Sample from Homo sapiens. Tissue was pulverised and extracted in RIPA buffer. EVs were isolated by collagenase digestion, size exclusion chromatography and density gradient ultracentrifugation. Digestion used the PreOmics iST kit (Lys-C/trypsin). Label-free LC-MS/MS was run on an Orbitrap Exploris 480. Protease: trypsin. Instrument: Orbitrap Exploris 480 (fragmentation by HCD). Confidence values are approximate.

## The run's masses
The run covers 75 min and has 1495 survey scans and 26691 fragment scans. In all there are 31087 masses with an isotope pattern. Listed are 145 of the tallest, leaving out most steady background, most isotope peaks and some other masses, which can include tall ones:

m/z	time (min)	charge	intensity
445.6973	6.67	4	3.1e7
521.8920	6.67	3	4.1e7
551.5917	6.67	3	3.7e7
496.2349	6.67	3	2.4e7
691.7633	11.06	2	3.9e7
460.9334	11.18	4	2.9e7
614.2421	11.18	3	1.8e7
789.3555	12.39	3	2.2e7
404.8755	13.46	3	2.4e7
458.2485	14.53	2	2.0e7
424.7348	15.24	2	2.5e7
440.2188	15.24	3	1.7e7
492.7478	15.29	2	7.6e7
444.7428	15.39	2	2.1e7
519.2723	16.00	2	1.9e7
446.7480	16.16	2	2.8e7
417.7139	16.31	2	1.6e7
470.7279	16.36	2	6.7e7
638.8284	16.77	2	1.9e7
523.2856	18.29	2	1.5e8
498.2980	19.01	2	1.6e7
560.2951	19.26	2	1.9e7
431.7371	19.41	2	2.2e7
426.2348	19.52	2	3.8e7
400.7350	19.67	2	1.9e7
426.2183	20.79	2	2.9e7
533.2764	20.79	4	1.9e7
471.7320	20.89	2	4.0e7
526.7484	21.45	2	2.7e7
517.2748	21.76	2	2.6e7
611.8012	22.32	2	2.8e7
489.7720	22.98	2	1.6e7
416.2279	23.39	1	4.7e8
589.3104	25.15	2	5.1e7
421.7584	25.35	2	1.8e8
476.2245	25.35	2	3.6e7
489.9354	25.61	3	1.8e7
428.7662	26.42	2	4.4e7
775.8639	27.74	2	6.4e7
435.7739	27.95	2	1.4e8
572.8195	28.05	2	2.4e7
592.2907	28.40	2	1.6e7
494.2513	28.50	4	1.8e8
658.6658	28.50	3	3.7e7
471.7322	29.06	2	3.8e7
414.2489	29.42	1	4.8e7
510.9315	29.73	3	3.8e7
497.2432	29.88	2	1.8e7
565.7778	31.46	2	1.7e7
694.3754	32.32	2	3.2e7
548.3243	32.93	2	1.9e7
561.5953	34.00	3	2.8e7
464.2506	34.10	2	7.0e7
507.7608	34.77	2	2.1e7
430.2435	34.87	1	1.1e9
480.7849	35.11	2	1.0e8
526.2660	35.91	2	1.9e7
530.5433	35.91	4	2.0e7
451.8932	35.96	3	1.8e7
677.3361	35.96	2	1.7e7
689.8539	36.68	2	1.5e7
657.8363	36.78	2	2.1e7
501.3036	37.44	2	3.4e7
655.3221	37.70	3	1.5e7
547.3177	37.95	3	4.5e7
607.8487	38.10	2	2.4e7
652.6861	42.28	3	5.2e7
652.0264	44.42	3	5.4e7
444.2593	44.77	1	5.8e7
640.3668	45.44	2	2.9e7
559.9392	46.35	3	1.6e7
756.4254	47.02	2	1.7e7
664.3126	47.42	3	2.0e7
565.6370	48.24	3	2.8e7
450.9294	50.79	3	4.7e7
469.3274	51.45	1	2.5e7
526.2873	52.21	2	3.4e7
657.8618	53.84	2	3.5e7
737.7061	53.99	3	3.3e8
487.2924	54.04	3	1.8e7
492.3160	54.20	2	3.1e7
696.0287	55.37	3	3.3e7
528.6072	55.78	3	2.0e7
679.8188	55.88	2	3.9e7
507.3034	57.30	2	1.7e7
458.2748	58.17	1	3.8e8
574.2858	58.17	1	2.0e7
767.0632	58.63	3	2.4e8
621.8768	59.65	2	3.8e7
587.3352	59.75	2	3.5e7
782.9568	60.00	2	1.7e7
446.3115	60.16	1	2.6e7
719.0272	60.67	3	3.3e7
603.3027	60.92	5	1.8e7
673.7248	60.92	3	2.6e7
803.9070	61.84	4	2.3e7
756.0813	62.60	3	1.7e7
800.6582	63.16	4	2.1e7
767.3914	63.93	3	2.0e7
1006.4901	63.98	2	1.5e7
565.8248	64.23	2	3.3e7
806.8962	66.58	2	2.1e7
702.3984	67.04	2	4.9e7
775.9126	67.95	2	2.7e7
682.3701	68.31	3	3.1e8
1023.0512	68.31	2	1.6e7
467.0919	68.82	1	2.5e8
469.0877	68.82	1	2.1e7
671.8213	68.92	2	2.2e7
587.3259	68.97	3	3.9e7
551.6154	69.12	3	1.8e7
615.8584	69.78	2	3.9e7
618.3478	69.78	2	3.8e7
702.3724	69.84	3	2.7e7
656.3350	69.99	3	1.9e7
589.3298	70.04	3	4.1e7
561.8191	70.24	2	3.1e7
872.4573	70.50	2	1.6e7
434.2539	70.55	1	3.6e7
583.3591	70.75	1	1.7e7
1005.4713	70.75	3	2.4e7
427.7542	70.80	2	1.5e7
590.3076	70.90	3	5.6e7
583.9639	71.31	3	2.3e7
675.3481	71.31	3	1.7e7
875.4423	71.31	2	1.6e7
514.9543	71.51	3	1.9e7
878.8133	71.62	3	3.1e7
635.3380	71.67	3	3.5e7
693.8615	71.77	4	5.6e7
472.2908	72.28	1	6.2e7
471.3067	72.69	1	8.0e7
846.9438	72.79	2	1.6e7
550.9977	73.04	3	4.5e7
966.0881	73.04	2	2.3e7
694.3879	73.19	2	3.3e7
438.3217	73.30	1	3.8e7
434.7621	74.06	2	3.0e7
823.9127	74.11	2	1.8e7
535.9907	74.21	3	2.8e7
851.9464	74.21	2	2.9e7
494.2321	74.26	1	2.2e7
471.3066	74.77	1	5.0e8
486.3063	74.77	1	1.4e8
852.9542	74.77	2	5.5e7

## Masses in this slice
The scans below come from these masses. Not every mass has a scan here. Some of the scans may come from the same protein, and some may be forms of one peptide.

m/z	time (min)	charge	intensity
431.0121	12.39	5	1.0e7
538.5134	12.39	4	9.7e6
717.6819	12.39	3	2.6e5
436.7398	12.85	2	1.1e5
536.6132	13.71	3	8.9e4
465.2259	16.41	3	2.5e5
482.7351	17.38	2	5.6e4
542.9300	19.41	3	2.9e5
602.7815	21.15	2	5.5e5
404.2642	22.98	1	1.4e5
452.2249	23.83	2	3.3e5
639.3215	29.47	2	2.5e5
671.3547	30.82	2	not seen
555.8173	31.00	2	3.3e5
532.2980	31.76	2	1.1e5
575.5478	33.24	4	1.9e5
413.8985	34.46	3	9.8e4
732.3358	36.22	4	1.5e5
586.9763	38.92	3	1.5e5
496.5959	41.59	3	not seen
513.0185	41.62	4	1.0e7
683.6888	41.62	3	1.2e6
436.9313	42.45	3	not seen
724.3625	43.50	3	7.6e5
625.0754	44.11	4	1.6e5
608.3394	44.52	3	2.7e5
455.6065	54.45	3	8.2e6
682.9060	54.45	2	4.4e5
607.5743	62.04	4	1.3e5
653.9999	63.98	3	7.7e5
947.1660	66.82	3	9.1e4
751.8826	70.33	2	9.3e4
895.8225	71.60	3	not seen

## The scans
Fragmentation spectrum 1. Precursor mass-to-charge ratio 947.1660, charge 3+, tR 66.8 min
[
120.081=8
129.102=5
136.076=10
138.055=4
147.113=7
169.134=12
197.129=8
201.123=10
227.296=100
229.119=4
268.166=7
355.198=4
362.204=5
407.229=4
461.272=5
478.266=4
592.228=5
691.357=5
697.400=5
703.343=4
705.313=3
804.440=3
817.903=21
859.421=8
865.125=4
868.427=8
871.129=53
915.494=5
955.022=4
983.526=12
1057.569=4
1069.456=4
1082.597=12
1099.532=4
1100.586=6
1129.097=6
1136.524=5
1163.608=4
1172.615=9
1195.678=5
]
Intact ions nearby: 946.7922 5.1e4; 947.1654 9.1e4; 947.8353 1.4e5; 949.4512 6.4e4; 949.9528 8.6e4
Putative peptide: EVPVASGSGFIVSEDGLIVTNAHVVTNK 90%
Fragment matches: imm. F 120.081, y1-H2O 129.102, y1 147.113, a2 201.123, b2 229.119, internal PVA 268.166, internal PVAS 355.198, y3 362.204, b4-H2O 407.229, y4 461.272, b5-H2O 478.266, y6 697.400, y26 3+ 871.129, y18 2+ 955.022, y9 983.526, y10 1082.597, y21 2+ 1100.586, y22 2+ 1129.097, y23-H2O 2+ 1163.608, y23 2+ 1172.615, y11 1195.678

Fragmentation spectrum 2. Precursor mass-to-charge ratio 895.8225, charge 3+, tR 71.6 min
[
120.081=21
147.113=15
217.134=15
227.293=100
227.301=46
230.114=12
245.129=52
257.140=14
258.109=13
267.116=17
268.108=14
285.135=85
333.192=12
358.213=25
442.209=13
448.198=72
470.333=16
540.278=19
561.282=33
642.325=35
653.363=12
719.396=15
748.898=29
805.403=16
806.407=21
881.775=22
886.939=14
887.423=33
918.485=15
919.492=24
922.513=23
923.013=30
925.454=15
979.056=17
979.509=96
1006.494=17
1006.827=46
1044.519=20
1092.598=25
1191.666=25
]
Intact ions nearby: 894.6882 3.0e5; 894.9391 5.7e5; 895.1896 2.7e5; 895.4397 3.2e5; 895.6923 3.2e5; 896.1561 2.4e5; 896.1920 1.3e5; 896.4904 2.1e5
Putative peptide: QEWTAIIPNSQLIVIPYPHNVPR 90%
Fragment matches: a2 230.114, b2 258.109, y6 719.396, y16 2+ 922.513, y16 2+ iso1 923.013, y17 2+ 979.056, y8 979.509, y9 1092.598, y10 1191.666

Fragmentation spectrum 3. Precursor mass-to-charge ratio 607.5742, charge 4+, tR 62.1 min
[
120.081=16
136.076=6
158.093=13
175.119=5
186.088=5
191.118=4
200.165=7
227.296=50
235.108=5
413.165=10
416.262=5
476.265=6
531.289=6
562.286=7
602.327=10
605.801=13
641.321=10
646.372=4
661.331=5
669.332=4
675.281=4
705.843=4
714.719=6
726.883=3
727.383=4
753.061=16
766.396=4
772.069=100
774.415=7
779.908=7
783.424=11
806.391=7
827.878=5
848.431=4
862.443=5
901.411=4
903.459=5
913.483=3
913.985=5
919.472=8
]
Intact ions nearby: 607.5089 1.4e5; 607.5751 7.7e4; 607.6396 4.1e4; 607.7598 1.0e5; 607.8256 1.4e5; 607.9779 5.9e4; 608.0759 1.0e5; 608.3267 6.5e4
Putative peptide: IGDNLRELQQRLEPYADQLR 90%
Fragment matches: imm. Y 136.076, y1-NH3 158.093, y1 175.119, internal YA 235.108, y3 416.262, y4 531.289, y5 602.327, y17 3+ 714.719, y18 3+ 753.061, y19 3+ 772.069, b13-H2O 2+ 774.415, b13 2+ 783.424, y7 862.443, b15 2+ 913.483, b15 2+ iso1 913.985
Likely also present: RFDEILEASDGIMVAR (3+, m/z 607.98): y4 476.265, y6 646.372, b5 661.331, y8 848.431, b7 903.459, y9 919.472

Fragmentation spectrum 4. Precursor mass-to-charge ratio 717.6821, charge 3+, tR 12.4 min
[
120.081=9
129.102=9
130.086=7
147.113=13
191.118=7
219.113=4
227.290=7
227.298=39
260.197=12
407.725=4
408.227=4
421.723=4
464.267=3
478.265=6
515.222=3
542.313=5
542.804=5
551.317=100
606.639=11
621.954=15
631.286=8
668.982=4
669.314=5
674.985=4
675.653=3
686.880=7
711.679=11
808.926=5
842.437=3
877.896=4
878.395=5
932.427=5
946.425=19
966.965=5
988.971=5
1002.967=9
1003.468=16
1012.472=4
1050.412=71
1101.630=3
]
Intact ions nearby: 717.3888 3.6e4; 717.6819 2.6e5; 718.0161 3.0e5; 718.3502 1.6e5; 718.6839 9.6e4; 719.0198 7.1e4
Putative peptide: FADSDQDRDPHRLNSHLK 90%
Fragment matches: imm. F 120.081, y1-H2O 129.102, y1-NH3 130.086, y1 147.113, a2 191.118, b2 219.113, y2 260.197, internal DQDR 515.222, y9-H2O 2+ 542.313, y9-NH3 2+ 542.804, y9 2+ 551.317, y15 3+ 606.639, y11 2+ 686.880, p-H2O 3+ 711.679, b15 2+ 877.896, b15 2+ iso1 878.395, b16 2+ 946.425, y16 2+ 966.965, b17 2+ 1002.967, b17 2+ iso1 1003.468, b9 1050.412, y9 1101.630

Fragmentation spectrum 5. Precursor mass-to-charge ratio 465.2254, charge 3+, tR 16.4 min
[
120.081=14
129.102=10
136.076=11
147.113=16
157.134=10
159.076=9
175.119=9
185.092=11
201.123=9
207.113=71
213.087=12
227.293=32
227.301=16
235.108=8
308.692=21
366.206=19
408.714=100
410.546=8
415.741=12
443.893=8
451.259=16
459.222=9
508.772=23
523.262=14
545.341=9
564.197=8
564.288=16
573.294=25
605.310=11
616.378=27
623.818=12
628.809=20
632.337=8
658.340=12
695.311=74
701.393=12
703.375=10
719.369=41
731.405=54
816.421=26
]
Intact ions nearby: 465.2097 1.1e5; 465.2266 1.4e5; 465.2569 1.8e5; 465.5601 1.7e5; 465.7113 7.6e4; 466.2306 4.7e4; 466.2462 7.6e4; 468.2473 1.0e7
Putative peptide: M[+15.9949]TEDAVDAERLK 99%
Fragment matches: y1-H2O 129.102, y1 147.113, b2-CH4SO 185.092, y5 2+ 308.692, y6 2+ 366.206, y7 2+ 415.741, p-CH4SO 3+ 443.893, y8 2+ 451.259, p-H2O 3+ 459.222, y9 2+ 508.772, y4 545.341, b5 564.197, y10-H2O 2+ 564.288, y10 2+ 573.294, y5 616.378, y11 2+ 623.818, y6 731.405

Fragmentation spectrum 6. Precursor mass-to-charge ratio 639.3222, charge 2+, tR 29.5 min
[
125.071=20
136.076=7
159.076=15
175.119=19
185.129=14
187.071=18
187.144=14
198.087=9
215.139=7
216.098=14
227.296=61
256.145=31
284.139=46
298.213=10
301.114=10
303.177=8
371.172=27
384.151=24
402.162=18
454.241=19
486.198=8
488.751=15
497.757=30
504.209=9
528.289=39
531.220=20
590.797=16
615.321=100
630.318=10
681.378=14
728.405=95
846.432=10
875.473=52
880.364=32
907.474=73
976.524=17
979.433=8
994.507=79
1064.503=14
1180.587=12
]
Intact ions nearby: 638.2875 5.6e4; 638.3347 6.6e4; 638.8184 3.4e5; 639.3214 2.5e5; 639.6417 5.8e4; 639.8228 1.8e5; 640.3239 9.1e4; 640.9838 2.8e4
Putative peptide: PWSPEHQLQR 99%
Fragment matches: y1 175.119, a2 256.145, b2 284.139, y2 303.177, b3 371.172, y7 2+ 454.241, y8-H2O 2+ 488.751, y8 2+ 497.757, y9 2+ 590.797, p-H2O 2+ 630.318, y5 681.378, y7 907.474, y8 994.507, y9 1180.587

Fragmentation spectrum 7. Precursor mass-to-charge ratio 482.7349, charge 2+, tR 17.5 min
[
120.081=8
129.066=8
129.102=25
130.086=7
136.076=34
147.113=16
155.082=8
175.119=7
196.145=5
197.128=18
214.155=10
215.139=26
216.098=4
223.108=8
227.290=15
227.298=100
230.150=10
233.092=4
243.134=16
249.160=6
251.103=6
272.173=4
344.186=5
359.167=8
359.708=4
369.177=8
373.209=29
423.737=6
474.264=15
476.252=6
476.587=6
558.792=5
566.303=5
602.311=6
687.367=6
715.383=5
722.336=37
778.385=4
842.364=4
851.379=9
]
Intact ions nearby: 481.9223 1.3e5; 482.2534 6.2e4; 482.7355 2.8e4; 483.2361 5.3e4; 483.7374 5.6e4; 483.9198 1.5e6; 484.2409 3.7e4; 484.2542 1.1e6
Putative peptide: LEYADPEK 95%
Fragment matches: y1-H2O 129.102, y1-NH3 130.086, imm. Y 136.076, y1 147.113, a2 215.139, b2 243.134, y3 373.209, y6 722.336, y7 851.379

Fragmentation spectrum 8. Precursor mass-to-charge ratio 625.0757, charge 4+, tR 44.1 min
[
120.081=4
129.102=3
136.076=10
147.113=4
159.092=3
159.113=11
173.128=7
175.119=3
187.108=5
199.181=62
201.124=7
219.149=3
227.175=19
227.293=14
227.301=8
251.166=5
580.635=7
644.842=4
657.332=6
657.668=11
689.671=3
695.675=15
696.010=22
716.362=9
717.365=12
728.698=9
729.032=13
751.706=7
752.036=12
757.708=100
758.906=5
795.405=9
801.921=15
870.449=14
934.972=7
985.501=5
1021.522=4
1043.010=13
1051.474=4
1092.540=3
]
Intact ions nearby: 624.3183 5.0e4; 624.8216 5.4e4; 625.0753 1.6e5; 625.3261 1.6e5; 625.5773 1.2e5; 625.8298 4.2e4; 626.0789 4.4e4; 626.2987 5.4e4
Putative peptide: LISVDTEHSNIYLQNGPDRIGR 99%
Fragment matches: imm. Y 136.076, internal SV-CO 159.113, internal IS-CO 173.128, y1 175.119, internal SV 187.108, a2 199.181, internal IS 201.124, b2 227.175, y4 2+ 251.166, y15 3+ 580.635, y11 2+ 644.842, y17 3+ 657.332, y17 3+ iso1 657.668, y18 3+ 695.675, y18 3+ iso1 696.010, y19 3+ 728.698, y19 3+ iso1 729.032, y20 3+ 757.708, y21 3+ 795.405, y14 2+ 801.921, y15 2+ 870.449, y16 2+ 934.972, y17 2+ 985.501, y18 2+ 1043.010, y19 2+ 1092.540

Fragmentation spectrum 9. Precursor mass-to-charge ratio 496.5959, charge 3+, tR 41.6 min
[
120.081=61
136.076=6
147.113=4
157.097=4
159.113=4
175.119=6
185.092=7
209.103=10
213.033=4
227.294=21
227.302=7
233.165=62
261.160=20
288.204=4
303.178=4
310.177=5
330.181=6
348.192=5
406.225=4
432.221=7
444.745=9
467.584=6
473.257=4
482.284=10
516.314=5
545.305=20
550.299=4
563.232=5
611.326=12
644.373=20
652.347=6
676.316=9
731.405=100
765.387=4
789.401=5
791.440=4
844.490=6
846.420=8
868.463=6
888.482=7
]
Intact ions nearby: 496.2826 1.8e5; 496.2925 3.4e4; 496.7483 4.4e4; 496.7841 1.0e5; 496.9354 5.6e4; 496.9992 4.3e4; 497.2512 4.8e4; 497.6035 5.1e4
Putative peptide: SPSQSLPASHAHLR 75%
Fragment matches: a2 157.097, y1 175.119, b2 185.092, y2 288.204, y11 3+ 406.225, y8 2+ 444.745, y13 3+ 467.584, y12 2+ 652.347, y8 888.482

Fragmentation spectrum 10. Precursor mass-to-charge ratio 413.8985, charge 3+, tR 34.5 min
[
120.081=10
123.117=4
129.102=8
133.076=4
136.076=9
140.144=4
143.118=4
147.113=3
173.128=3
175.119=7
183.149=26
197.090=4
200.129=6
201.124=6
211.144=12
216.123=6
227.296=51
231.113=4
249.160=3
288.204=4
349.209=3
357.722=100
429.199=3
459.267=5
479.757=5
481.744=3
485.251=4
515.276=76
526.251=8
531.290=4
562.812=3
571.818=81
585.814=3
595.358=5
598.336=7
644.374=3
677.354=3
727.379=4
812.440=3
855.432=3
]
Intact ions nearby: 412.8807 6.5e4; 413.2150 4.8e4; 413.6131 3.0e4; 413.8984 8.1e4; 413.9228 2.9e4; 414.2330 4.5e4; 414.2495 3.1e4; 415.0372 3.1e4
Putative peptide: PLAEDVRGNLR 99%
Fragment matches: y1 175.119, a2 183.149, b2 211.144, y2 288.204, y6-NH3 2+ 349.209, y6 2+ 357.722, internal LAED 429.199, y4 459.267, y8 2+ 479.757, y9 2+ 515.276, b5 526.251, y10-H2O 2+ 562.812, y10 2+ 571.818, y5-NH3 598.336, y7-NH3 812.440

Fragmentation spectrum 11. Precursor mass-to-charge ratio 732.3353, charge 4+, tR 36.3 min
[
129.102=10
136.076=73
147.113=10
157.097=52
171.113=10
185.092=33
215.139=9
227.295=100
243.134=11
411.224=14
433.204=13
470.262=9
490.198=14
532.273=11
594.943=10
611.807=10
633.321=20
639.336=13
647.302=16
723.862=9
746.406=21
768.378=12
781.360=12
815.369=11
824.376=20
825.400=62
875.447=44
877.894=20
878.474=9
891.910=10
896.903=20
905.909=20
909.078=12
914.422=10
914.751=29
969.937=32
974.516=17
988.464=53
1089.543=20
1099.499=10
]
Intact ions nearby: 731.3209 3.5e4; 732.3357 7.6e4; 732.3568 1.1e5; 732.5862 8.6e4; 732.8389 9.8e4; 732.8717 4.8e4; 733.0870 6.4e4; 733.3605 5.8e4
Putative peptide: SPPEISHGVVAHM[+15.9949]SDSYQYGEEVTYK 90%
Fragment matches: y1-H2O 129.102, imm. Y 136.076, y1 147.113, a2 157.097, b2 185.092, internal EI-CO 215.139, internal EI 243.134, y3 411.224, y5 639.336, y6 768.378, b16-H2O 2+ 815.369, b16 2+ 824.376, y7 825.400, b17-H2O 2+ 896.903, b17 2+ 905.909, y24 3+ 914.751, b18 2+ 969.937, y8 988.464, y9-NH3 1099.499
Likely also present: VAGM[+15.9949]DVELTVEER (2+, m/z 732.36): b2 171.113, y3 433.204, b5 490.198, y4 532.273, y5 633.321, y6 746.406, y7 875.447, y8 974.516, y9 1089.543

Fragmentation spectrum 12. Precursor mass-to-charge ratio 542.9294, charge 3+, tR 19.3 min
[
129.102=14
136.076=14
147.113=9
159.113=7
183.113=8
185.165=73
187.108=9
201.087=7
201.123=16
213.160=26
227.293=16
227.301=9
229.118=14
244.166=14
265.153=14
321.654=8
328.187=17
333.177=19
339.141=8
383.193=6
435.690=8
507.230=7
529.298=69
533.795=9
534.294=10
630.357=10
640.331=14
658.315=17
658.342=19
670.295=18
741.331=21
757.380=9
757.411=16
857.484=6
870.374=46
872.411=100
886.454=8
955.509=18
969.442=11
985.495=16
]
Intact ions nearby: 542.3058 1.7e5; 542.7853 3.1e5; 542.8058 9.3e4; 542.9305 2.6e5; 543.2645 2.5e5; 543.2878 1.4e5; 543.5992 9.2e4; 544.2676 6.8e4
Putative peptide: GSGHPAYAEVEPVGEK 99%
Fragment matches: y1-H2O 129.102, imm. Y 136.076, y1 147.113, internal AE 201.087, internal EV-CO 201.123, internal EV 229.118, y5 2+ 265.153, y3 333.177, b4 339.141, internal EPVG 383.193, b9 2+ 435.690, b6 507.230, y5 529.298, y6-H2O 640.331, y6 658.342, b7 670.295, b8 741.331, y7 757.411, b9 870.374, y8 886.454, b10 969.442
Likely also present: VLDVNDNAPK (2+, m/z 542.79): b2 213.160, y2 244.166, b3 328.187, y6 658.315, y7 757.380, y8 872.411, y9 985.495

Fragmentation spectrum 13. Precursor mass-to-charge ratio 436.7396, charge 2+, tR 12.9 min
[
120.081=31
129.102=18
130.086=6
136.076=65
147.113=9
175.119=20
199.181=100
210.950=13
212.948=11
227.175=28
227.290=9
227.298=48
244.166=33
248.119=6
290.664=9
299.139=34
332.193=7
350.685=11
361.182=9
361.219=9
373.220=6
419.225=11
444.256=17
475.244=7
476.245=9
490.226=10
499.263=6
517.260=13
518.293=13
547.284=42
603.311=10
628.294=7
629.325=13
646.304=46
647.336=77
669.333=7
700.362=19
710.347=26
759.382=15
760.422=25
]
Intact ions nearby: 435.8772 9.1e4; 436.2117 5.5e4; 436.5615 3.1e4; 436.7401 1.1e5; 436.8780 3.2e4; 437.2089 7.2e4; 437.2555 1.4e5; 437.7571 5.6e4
Putative peptide: LLESGEPK 99%
Fragment matches: y1-H2O 129.102, y1-NH3 130.086, y1 147.113, a2 199.181, b2 227.175, y2 244.166, y5 517.260, y6-H2O 628.294, y6 646.304, y7 759.382
Likely also present: IIEVSGQK (2+, m/z 437.26): y3 332.193, y4 419.225, y5 518.293, y6 647.336, y7 760.422

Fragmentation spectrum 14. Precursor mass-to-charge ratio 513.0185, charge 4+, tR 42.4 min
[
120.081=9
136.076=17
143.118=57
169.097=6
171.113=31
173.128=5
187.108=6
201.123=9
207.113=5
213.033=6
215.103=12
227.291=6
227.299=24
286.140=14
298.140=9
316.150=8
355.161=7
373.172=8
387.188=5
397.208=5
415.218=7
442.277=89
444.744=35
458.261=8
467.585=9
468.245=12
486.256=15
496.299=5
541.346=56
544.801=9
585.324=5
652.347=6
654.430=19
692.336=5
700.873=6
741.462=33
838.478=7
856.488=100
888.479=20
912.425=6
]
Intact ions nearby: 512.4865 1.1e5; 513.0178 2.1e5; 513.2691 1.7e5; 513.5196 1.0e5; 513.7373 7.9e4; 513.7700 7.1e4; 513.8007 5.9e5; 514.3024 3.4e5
Putative peptide: VDLSFSPSQSLPASHAHLR 90%
Fragment matches: imm. F 120.081, a2 187.108, b2 215.103, b4-H2O 397.208, b4 415.218, y8 2+ 444.744, y13 3+ 467.585, y4 496.299, y10 2+ 544.801, y12 2+ 652.347, y13 2+ 700.873, y8 888.479
Likely also present: AVDSLVPIGR (2+, m/z 513.80): b2 171.113, b3 286.140, b4 373.172, y4 442.277, b5 486.256, y5 541.346, b6 585.324, y6 654.430, y7 741.462, y8 856.488

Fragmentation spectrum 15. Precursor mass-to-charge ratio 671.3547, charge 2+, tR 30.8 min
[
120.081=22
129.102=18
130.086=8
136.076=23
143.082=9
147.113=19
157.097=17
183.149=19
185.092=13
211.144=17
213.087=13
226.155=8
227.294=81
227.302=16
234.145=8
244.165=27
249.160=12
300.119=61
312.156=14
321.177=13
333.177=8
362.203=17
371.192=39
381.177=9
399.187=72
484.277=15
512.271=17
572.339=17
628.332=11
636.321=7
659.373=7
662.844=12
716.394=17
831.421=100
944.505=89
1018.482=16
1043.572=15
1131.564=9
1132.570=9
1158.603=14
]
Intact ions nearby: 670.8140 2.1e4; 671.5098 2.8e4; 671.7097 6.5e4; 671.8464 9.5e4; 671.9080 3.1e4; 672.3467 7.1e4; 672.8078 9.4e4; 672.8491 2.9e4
Putative peptide: SPDVINGSPISQK 99%
Fragment matches: y1-H2O 129.102, y1-NH3 130.086, y1 147.113, a2 157.097, b2 185.092, b3 300.119, internal PDV 312.156, y3 362.203, a4 371.192, b4-H2O 381.177, b4 399.187, a5 484.277, b5 512.271, y5 572.339, y6 659.373, p-NH3 2+ 662.844, y7 716.394

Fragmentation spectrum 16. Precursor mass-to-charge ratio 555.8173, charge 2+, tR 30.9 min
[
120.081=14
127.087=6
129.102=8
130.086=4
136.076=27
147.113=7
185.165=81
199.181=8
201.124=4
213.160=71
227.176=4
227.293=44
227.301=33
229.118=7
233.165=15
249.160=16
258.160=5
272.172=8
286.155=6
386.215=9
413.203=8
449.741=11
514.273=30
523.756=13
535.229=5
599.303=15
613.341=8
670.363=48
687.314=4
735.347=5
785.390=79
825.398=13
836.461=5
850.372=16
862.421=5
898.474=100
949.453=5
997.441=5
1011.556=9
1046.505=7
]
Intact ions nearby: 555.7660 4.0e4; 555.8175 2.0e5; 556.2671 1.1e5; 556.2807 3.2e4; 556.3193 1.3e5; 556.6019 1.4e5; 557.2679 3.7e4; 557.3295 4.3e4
Putative peptide: VLLDGVQNPR 99%
Fragment matches: a2 185.165, internal LL-CO 199.181, internal LD-CO 201.124, b2 213.160, internal LL 227.176, internal LD 229.118, y2 272.172, y3 386.215, y8 2+ 449.741, y4 514.273, y5 613.341, y6 670.363, y7 785.390, y8 898.474, y9 1011.556

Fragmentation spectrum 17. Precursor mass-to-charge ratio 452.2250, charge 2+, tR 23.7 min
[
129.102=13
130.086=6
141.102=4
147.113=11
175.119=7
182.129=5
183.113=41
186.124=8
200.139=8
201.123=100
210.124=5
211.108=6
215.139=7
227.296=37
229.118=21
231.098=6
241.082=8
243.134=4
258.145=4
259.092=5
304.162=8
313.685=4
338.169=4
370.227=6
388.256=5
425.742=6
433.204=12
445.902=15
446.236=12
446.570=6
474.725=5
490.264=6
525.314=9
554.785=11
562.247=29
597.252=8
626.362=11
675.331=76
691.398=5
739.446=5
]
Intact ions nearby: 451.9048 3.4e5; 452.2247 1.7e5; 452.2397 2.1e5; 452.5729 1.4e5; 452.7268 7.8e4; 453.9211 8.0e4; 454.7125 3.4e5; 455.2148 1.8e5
Putative peptide: EVLEEER 99%
Fragment matches: y1 175.119, a2 201.123, b2-H2O 211.108, internal LE-CO 215.139, b2 229.118, internal EE-CO 231.098, internal EE-H2O 241.082, internal LE 243.134, internal EE 259.092, y2 304.162, y5 2+ 338.169, y3 433.204, y4 562.247, y5 675.331
Likely also present: QVEEELTHLQK (3+, m/z 451.90): y1 147.113, y3 388.256, y4 525.314, y5 626.362, y6 739.446

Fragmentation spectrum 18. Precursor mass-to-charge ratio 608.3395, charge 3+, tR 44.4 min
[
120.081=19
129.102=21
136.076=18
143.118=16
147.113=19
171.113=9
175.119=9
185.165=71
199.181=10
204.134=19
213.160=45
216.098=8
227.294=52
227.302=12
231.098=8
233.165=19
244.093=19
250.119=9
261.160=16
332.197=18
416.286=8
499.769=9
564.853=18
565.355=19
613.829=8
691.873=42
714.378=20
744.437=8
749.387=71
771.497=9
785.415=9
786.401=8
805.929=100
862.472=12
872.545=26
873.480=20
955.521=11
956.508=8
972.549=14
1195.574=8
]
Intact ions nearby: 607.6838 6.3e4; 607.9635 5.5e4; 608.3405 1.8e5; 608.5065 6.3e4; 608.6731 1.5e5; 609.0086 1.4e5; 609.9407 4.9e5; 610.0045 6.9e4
Putative peptide: VLLDGVQNPRAEDLVGK 99%
Fragment matches: y1-H2O 129.102, y1 147.113, a2 185.165, y2 204.134, b2 213.160, y4 416.286, y11 2+ 613.829, y13 2+ 691.873, y14 2+ 749.387, y15 2+ 805.929, y16 2+ 862.472

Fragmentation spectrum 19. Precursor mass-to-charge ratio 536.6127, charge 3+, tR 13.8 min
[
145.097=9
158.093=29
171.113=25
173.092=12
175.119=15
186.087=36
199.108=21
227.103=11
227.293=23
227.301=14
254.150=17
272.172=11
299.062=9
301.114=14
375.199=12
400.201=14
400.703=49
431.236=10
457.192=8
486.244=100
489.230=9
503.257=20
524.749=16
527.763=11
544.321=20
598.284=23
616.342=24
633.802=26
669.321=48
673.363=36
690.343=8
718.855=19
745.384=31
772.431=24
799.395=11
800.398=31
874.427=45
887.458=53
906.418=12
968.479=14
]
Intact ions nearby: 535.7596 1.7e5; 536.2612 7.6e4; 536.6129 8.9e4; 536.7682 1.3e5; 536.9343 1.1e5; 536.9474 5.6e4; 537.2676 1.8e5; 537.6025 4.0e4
Putative peptide: AEVHVQQANQQLSR 40%
Fragment matches: y1-NH3 158.093, a2 173.092, y1 175.119, y7-NH3 2+ 400.201, y9-H2O 2+ 527.763, y6 745.384, y7-NH3 799.395

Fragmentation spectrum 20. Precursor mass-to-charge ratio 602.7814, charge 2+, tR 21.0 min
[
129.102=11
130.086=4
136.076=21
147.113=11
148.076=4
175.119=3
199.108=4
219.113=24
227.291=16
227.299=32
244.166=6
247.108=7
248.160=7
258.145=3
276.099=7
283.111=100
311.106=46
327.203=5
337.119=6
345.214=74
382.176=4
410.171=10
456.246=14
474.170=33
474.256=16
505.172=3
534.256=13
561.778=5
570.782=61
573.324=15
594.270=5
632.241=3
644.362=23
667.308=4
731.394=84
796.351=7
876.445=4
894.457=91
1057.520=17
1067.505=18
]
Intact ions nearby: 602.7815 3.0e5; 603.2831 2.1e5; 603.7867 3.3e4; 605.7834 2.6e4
Putative peptide: M[+15.9949]YYSAVEPTK 99%
Fragment matches: y1-H2O 129.102, y1-NH3 130.086, imm. Y 136.076, y1 147.113, internal PT 199.108, b2-CH4SO 247.108, y2 248.160, internal SAV 258.145, a2 283.111, b2 311.106, y3-H2O 327.203, y3 345.214, b3-CH4SO 410.171, y4-H2O 456.246, b3 474.170, y4 474.256, p-CH4SO 2+ 570.782, y5 573.324, p-NH3 2+ 594.270, b5 632.241, y6 644.362, b6-CH4SO 667.308, y7 731.394, b7-CH4SO 796.351, y8-H2O 876.445, y8 894.457, y9 1057.520

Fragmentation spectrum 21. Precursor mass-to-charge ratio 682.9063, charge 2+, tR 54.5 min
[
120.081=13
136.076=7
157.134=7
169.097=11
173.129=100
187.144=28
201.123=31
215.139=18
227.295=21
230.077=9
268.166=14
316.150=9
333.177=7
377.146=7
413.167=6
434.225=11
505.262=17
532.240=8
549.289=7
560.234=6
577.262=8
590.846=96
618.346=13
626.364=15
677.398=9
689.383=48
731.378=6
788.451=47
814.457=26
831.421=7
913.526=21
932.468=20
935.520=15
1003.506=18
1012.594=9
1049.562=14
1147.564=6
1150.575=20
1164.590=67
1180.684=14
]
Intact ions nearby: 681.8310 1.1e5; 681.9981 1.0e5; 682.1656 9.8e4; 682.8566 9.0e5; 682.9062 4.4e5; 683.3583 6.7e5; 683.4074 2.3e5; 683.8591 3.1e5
Putative peptide: IAPAVVHIELFR 99%
Fragment matches: imm. F 120.081, a2 157.134, internal PAV 268.166, y10 2+ 590.846, y11 2+ 626.364, y5 677.398, y6 814.457, y7 913.526, y8 1012.594, y10 1180.684

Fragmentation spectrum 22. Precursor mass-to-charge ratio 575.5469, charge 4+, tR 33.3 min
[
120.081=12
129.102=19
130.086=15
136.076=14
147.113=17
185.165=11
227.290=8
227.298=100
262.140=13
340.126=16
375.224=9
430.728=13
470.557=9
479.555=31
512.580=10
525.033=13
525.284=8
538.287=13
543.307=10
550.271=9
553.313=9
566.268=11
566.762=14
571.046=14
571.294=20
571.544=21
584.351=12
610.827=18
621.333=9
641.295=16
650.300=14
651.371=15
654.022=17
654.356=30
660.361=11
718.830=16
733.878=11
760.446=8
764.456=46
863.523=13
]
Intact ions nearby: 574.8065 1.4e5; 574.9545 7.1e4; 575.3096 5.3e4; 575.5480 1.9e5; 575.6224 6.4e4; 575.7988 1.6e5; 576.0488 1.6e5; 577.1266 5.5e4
Putative peptide: SN[+0.9840]HVSRTEVSSNHVLIYLDK 85%
Fragment matches: y1-H2O 129.102, y1-NH3 130.086, imm. Y 136.076, y1 147.113, y2 262.140, b3 340.126, y3 375.224, b13 3+ 479.555, b14 3+ 512.580, y18 4+ 525.033, y18 4+ iso1 525.284, y4 538.287, b15 3+ 550.271, p-H2O 4+ 571.046, p-NH3 4+ 571.294, p-NH3 4+ iso1 571.544, b12-H2O 2+ 641.295, b12 2+ 650.300, y5 651.371, y17 3+ 654.022, y17 3+ iso1 654.356, b13 2+ 718.830, y6 764.456, y7 863.523

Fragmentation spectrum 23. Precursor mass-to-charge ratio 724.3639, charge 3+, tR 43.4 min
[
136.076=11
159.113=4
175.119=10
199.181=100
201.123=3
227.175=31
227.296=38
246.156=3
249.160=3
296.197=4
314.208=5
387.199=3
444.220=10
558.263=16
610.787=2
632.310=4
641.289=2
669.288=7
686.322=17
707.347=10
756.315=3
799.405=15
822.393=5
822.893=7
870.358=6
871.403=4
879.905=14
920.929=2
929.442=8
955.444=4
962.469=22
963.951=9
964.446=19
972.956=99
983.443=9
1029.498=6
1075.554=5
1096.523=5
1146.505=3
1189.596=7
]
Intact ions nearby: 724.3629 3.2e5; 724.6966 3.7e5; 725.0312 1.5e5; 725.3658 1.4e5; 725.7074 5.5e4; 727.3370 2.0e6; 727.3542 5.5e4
Against scan 8, the neutral mass is about 326.20 Da lighter. Recurring here: scan 8's b2 and y1. Moved by the same mass, divided by the ion's charge: scan 8's y15 2+ to 707.347 (y12 2+ here), y17 2+ to 822.393 (y14 2+ here), y18 2+ to 879.905 (y15 2+ here), y19 2+ to 929.442 (y16 2+ here).
Putative peptide: LISVDTEHSNIYLQNGPDR 99%
Fragment matches: imm. Y 136.076, y1 175.119, a2 199.181, internal IS 201.123, b2 227.175, b3-H2O 296.197, b3 314.208, y3 387.199, y4 444.220, y5 558.263, y6 686.322, y12 2+ 707.347, y7 799.405, y14 2+ 822.393, y14 2+ iso1 822.893, y15 2+ 879.905, y16-NH3 2+ 920.929, y16 2+ 929.442, y8 962.469, y17-H2O 2+ 963.951, y17-NH3 2+ 964.446, y17 2+ 972.956, y18 2+ 1029.498, y9 1075.554, b10 1096.523, y10 1189.596

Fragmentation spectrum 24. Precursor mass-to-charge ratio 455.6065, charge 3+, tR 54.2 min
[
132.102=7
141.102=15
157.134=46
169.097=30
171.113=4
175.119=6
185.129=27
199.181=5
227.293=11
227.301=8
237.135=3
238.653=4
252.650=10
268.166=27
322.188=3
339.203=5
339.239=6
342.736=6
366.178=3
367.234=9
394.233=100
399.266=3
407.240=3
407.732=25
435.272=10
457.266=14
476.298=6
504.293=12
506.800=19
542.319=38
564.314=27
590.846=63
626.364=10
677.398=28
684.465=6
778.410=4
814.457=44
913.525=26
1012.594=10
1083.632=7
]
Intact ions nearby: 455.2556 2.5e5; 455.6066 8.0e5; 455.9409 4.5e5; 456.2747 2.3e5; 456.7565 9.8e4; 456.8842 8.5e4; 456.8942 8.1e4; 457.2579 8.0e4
The same neutral mass as scan 21, in a different charge state and at about the same time. Shared peaks include scan 21's y5, y6, y7, y8, y10 2+ and y11 2+.
Putative peptide: IAPAVVHIELFR 99%
Fragment matches: internal AP-CO 141.102, a2 157.134, internal AP 169.097, internal AV 171.113, y1 175.119, b2 185.129, internal VH 237.135, internal PAV 268.166, y2 322.188, y5 2+ 339.203, internal PAVV 367.234, y10 3+ 394.233, internal AVVH 407.240, y6 2+ 407.732, y3 435.272, y7 2+ 457.266, internal PAVVH 504.293, y8 2+ 506.800, y9 2+ 542.319, y4 564.314, y10 2+ 590.846, y11 2+ 626.364, y5 677.398, y6 814.457, y7 913.525, y8 1012.594, y9 1083.632

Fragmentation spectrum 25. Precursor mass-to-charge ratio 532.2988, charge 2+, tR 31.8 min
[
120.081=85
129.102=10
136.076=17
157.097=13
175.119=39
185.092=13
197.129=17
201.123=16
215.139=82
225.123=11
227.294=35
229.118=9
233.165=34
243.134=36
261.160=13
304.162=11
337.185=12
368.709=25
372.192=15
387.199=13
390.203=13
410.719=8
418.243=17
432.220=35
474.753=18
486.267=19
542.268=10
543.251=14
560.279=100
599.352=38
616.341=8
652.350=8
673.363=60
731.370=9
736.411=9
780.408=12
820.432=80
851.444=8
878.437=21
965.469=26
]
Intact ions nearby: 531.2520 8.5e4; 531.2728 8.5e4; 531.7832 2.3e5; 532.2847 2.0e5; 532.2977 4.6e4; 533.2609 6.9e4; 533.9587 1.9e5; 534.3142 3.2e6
Putative peptide: IDVHLVPDR 99%
Fragment matches: y1 175.119, a2 201.123, b2 229.118, y6 2+ 368.709, y3 387.199, y7 2+ 418.243, y4 486.267, y5 599.352, y6 736.411

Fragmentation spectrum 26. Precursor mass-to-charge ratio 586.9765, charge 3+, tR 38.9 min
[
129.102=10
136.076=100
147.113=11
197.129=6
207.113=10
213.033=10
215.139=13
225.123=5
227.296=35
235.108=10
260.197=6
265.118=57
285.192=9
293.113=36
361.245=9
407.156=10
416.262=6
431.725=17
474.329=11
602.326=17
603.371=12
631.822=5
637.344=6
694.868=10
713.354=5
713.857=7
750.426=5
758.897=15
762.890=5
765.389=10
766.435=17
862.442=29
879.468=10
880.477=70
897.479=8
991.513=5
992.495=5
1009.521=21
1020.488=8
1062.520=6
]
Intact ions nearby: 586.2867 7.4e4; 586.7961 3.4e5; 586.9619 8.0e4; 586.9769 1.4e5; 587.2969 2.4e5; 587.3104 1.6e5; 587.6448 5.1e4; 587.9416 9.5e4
Relative to scan 3, this peptide measures about 668.36 Da lighter. The peaks in common include that scan's y3, y5 and y7.
Putative peptide: ELQQRLEPYADQLR 90%
Fragment matches: imm. Y 136.076, a2 215.139, b2-H2O 225.123, y3 416.262, y7 2+ 431.725, y5 602.326, b5-H2O 637.344, y11 2+ 694.868, b6-H2O 750.426, y12 2+ 758.897, y6 765.389, y7 862.442, b7-H2O 879.468, b7 897.479

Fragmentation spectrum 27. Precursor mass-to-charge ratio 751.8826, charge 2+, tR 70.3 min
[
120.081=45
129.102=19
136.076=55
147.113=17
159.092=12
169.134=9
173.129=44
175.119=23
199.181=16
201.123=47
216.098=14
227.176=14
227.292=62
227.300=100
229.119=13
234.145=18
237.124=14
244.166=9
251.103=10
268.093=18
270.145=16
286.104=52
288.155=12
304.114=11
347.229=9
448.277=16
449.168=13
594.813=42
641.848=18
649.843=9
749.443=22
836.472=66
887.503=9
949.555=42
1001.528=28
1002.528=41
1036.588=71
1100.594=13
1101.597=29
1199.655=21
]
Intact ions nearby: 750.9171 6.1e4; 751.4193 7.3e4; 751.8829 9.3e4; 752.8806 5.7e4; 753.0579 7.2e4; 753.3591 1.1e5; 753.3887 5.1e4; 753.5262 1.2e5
Putative peptide: DSTYSLSSTLTLSK 99%
Fragment matches: y1-H2O 129.102, imm. Y 136.076, y1 147.113, y2 234.145, internal SLS-H2O 270.145, b3-H2O 286.104, internal SLS 288.155, b3 304.114, y3 347.229, y4 448.277, b4-H2O 449.168, y12-H2O 2+ 641.848, y7 749.443, y8 836.472, y9 949.555, y10 1036.588, y11 1199.655

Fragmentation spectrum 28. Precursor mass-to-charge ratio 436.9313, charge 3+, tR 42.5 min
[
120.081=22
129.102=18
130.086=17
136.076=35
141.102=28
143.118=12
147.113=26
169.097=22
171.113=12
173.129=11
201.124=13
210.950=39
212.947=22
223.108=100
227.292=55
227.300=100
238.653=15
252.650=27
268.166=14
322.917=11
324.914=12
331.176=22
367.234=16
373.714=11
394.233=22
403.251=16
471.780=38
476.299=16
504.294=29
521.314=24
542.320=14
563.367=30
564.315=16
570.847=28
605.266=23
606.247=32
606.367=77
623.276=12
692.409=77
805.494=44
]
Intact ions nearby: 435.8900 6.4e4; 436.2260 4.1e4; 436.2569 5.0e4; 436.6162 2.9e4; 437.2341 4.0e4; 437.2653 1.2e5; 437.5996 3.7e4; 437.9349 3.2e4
Putative peptide: PAVVHIELFRK 99%
Fragment matches: imm. F 120.081, y1-H2O 129.102, y1-NH3 130.086, a2 141.102, internal AV-CO 143.118, y1 147.113, b2 169.097, internal AV 171.113, b5 2+ 252.650, b3 268.166, b4 367.234, b7 2+ 373.714, y6 2+ 403.251, y7 2+ 471.780, a5 476.299, b5 504.294, y8 2+ 521.314, y4 563.367, y9 2+ 570.847, y10 2+ 606.367, y5 692.409, y6 805.494

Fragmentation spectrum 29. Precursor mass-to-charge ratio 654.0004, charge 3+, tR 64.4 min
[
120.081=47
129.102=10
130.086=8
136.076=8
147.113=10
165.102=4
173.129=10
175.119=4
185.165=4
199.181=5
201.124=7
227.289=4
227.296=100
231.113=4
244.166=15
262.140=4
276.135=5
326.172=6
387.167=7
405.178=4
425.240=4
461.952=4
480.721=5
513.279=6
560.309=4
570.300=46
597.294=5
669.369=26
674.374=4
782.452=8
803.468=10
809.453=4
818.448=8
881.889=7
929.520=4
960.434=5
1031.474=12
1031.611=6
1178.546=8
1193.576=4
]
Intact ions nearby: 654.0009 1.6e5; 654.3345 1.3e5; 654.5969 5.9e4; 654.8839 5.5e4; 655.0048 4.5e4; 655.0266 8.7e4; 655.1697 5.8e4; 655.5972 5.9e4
Putative peptide: LLEM[+15.9949]EEQAAFLVGSAT[-18.0106]PR 20%; or LLEM[+15.9949]EEQAAFLVGS[-18.0106]ATPR 20%
Fragment matches, taking the likeliest candidate: imm. F 120.081, y1 175.119, a2 199.181, y5 513.279, y6 570.300, y7 669.369, y8 782.452, y9 929.520, b8 960.434, b9 1031.474, b10 1178.546

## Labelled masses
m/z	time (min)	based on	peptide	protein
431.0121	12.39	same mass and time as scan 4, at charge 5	FADSDQDRDPHRLNSHLK	CAV2
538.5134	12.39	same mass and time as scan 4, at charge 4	FADSDQDRDPHRLNSHLK	CAV2
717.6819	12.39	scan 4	FADSDQDRDPHRLNSHLK	CAV2
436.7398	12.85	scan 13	LLESGEPK	EFR3A
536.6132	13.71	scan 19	AEVHVQQANQQLSR (only a guess)	STX7, if the peptide is right
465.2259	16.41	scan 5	M[+15.9949]TEDAVDAERLK	C3
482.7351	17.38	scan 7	LEYADPEK	CAV2
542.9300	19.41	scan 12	GSGHPAYAEVEPVGEK	PLXDC2
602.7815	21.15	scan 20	M[+15.9949]YYSAVEPTK	CP
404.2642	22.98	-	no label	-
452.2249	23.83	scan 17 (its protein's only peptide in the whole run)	EVLEEER	C11orf97 (rests on one peptide)
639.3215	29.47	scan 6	PWSPEHQLQR	AOC3
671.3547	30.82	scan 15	SPDVINGSPISQK	CFH
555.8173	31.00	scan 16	VLLDGVQNPR	C3
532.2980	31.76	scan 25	IDVHLVPDR	CFH
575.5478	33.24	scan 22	SN[+0.9840]HVSRTEVSSNHVLIYLDK	A2M
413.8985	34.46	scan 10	PLAEDVRGNLR	APOA4
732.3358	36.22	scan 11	SPPEISHGVVAHM[+15.9949]SDSYQYGEEVTYK	CFH
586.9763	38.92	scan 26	ELQQRLEPYADQLR	APOA4
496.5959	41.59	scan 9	SPSQSLPASHAHLR (uncertain)	A2M, if the peptide is right
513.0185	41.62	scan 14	VDLSFSPSQSLPASHAHLR	A2M
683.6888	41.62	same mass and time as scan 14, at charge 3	VDLSFSPSQSLPASHAHLR	A2M
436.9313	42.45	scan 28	PAVVHIELFRK	HTRA1
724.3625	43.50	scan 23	LISVDTEHSNIYLQNGPDR	CP
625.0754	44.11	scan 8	LISVDTEHSNIYLQNGPDRIGR	CP
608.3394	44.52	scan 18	VLLDGVQNPRAEDLVGK	C3
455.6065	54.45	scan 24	IAPAVVHIELFR	HTRA1
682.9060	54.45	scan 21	IAPAVVHIELFR	HTRA1
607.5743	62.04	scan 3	IGDNLRELQQRLEPYADQLR	APOA4
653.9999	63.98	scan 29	LLEM[+15.9949]EEQAAFLVGSAT[-18.0106]PR (only a guess)	AOC3, if the peptide is right
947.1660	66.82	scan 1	EVPVASGSGFIVSEDGLIVTNAHVVTNK	HTRA1
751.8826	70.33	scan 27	DSTYSLSSTLTLSK	Immunoglobulin kappa light chain (P0DOX7) (or a close relative)
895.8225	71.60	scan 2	QEWTAIIPNSQLIVIPYPHNVPR	ITFG1

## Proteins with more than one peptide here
- Scans 1, 21, 24 and 28: 3 peptides of Serine protease HTRA1 (HTRA1, Q92743). These scans cover residues 179-191 and 198-225 of its 480 residues.
- Scans 3, 10 and 26: 3 peptides of Apolipoprotein A-IV (APOA4, P06727). These scans cover residues 124-143 and 269-279 of its 396 residues.
- Scans 4 and 7: 2 peptides of Caveolin-2 (CAV2, P51636). These scans cover residues 25-50 of its 162 residues.
- Scans 5, 16 and 18: 3 peptides of Complement C3 (C3, P01024). These scans cover residues 306-322 and 990-1001 of its 1663 residues.
- Scans 8, 20 and 23: 3 peptides of Ceruloplasmin (CP, P00450). These scans cover residues 44-65 and 538-547 of its 1065 residues.
- Scans 11, 15 and 25: 3 peptides of Complement factor H (CFH, P08603). These scans cover residues 212-224, 574-582 and 933-958 of its 1231 residues.
- Scans 14 and 22: 2 peptides of Alpha-2-macroglobulin (A2M, P01023). These scans cover residues 568-586 and 1402-1421 of its 1474 residues. Scan 9 may belong here too.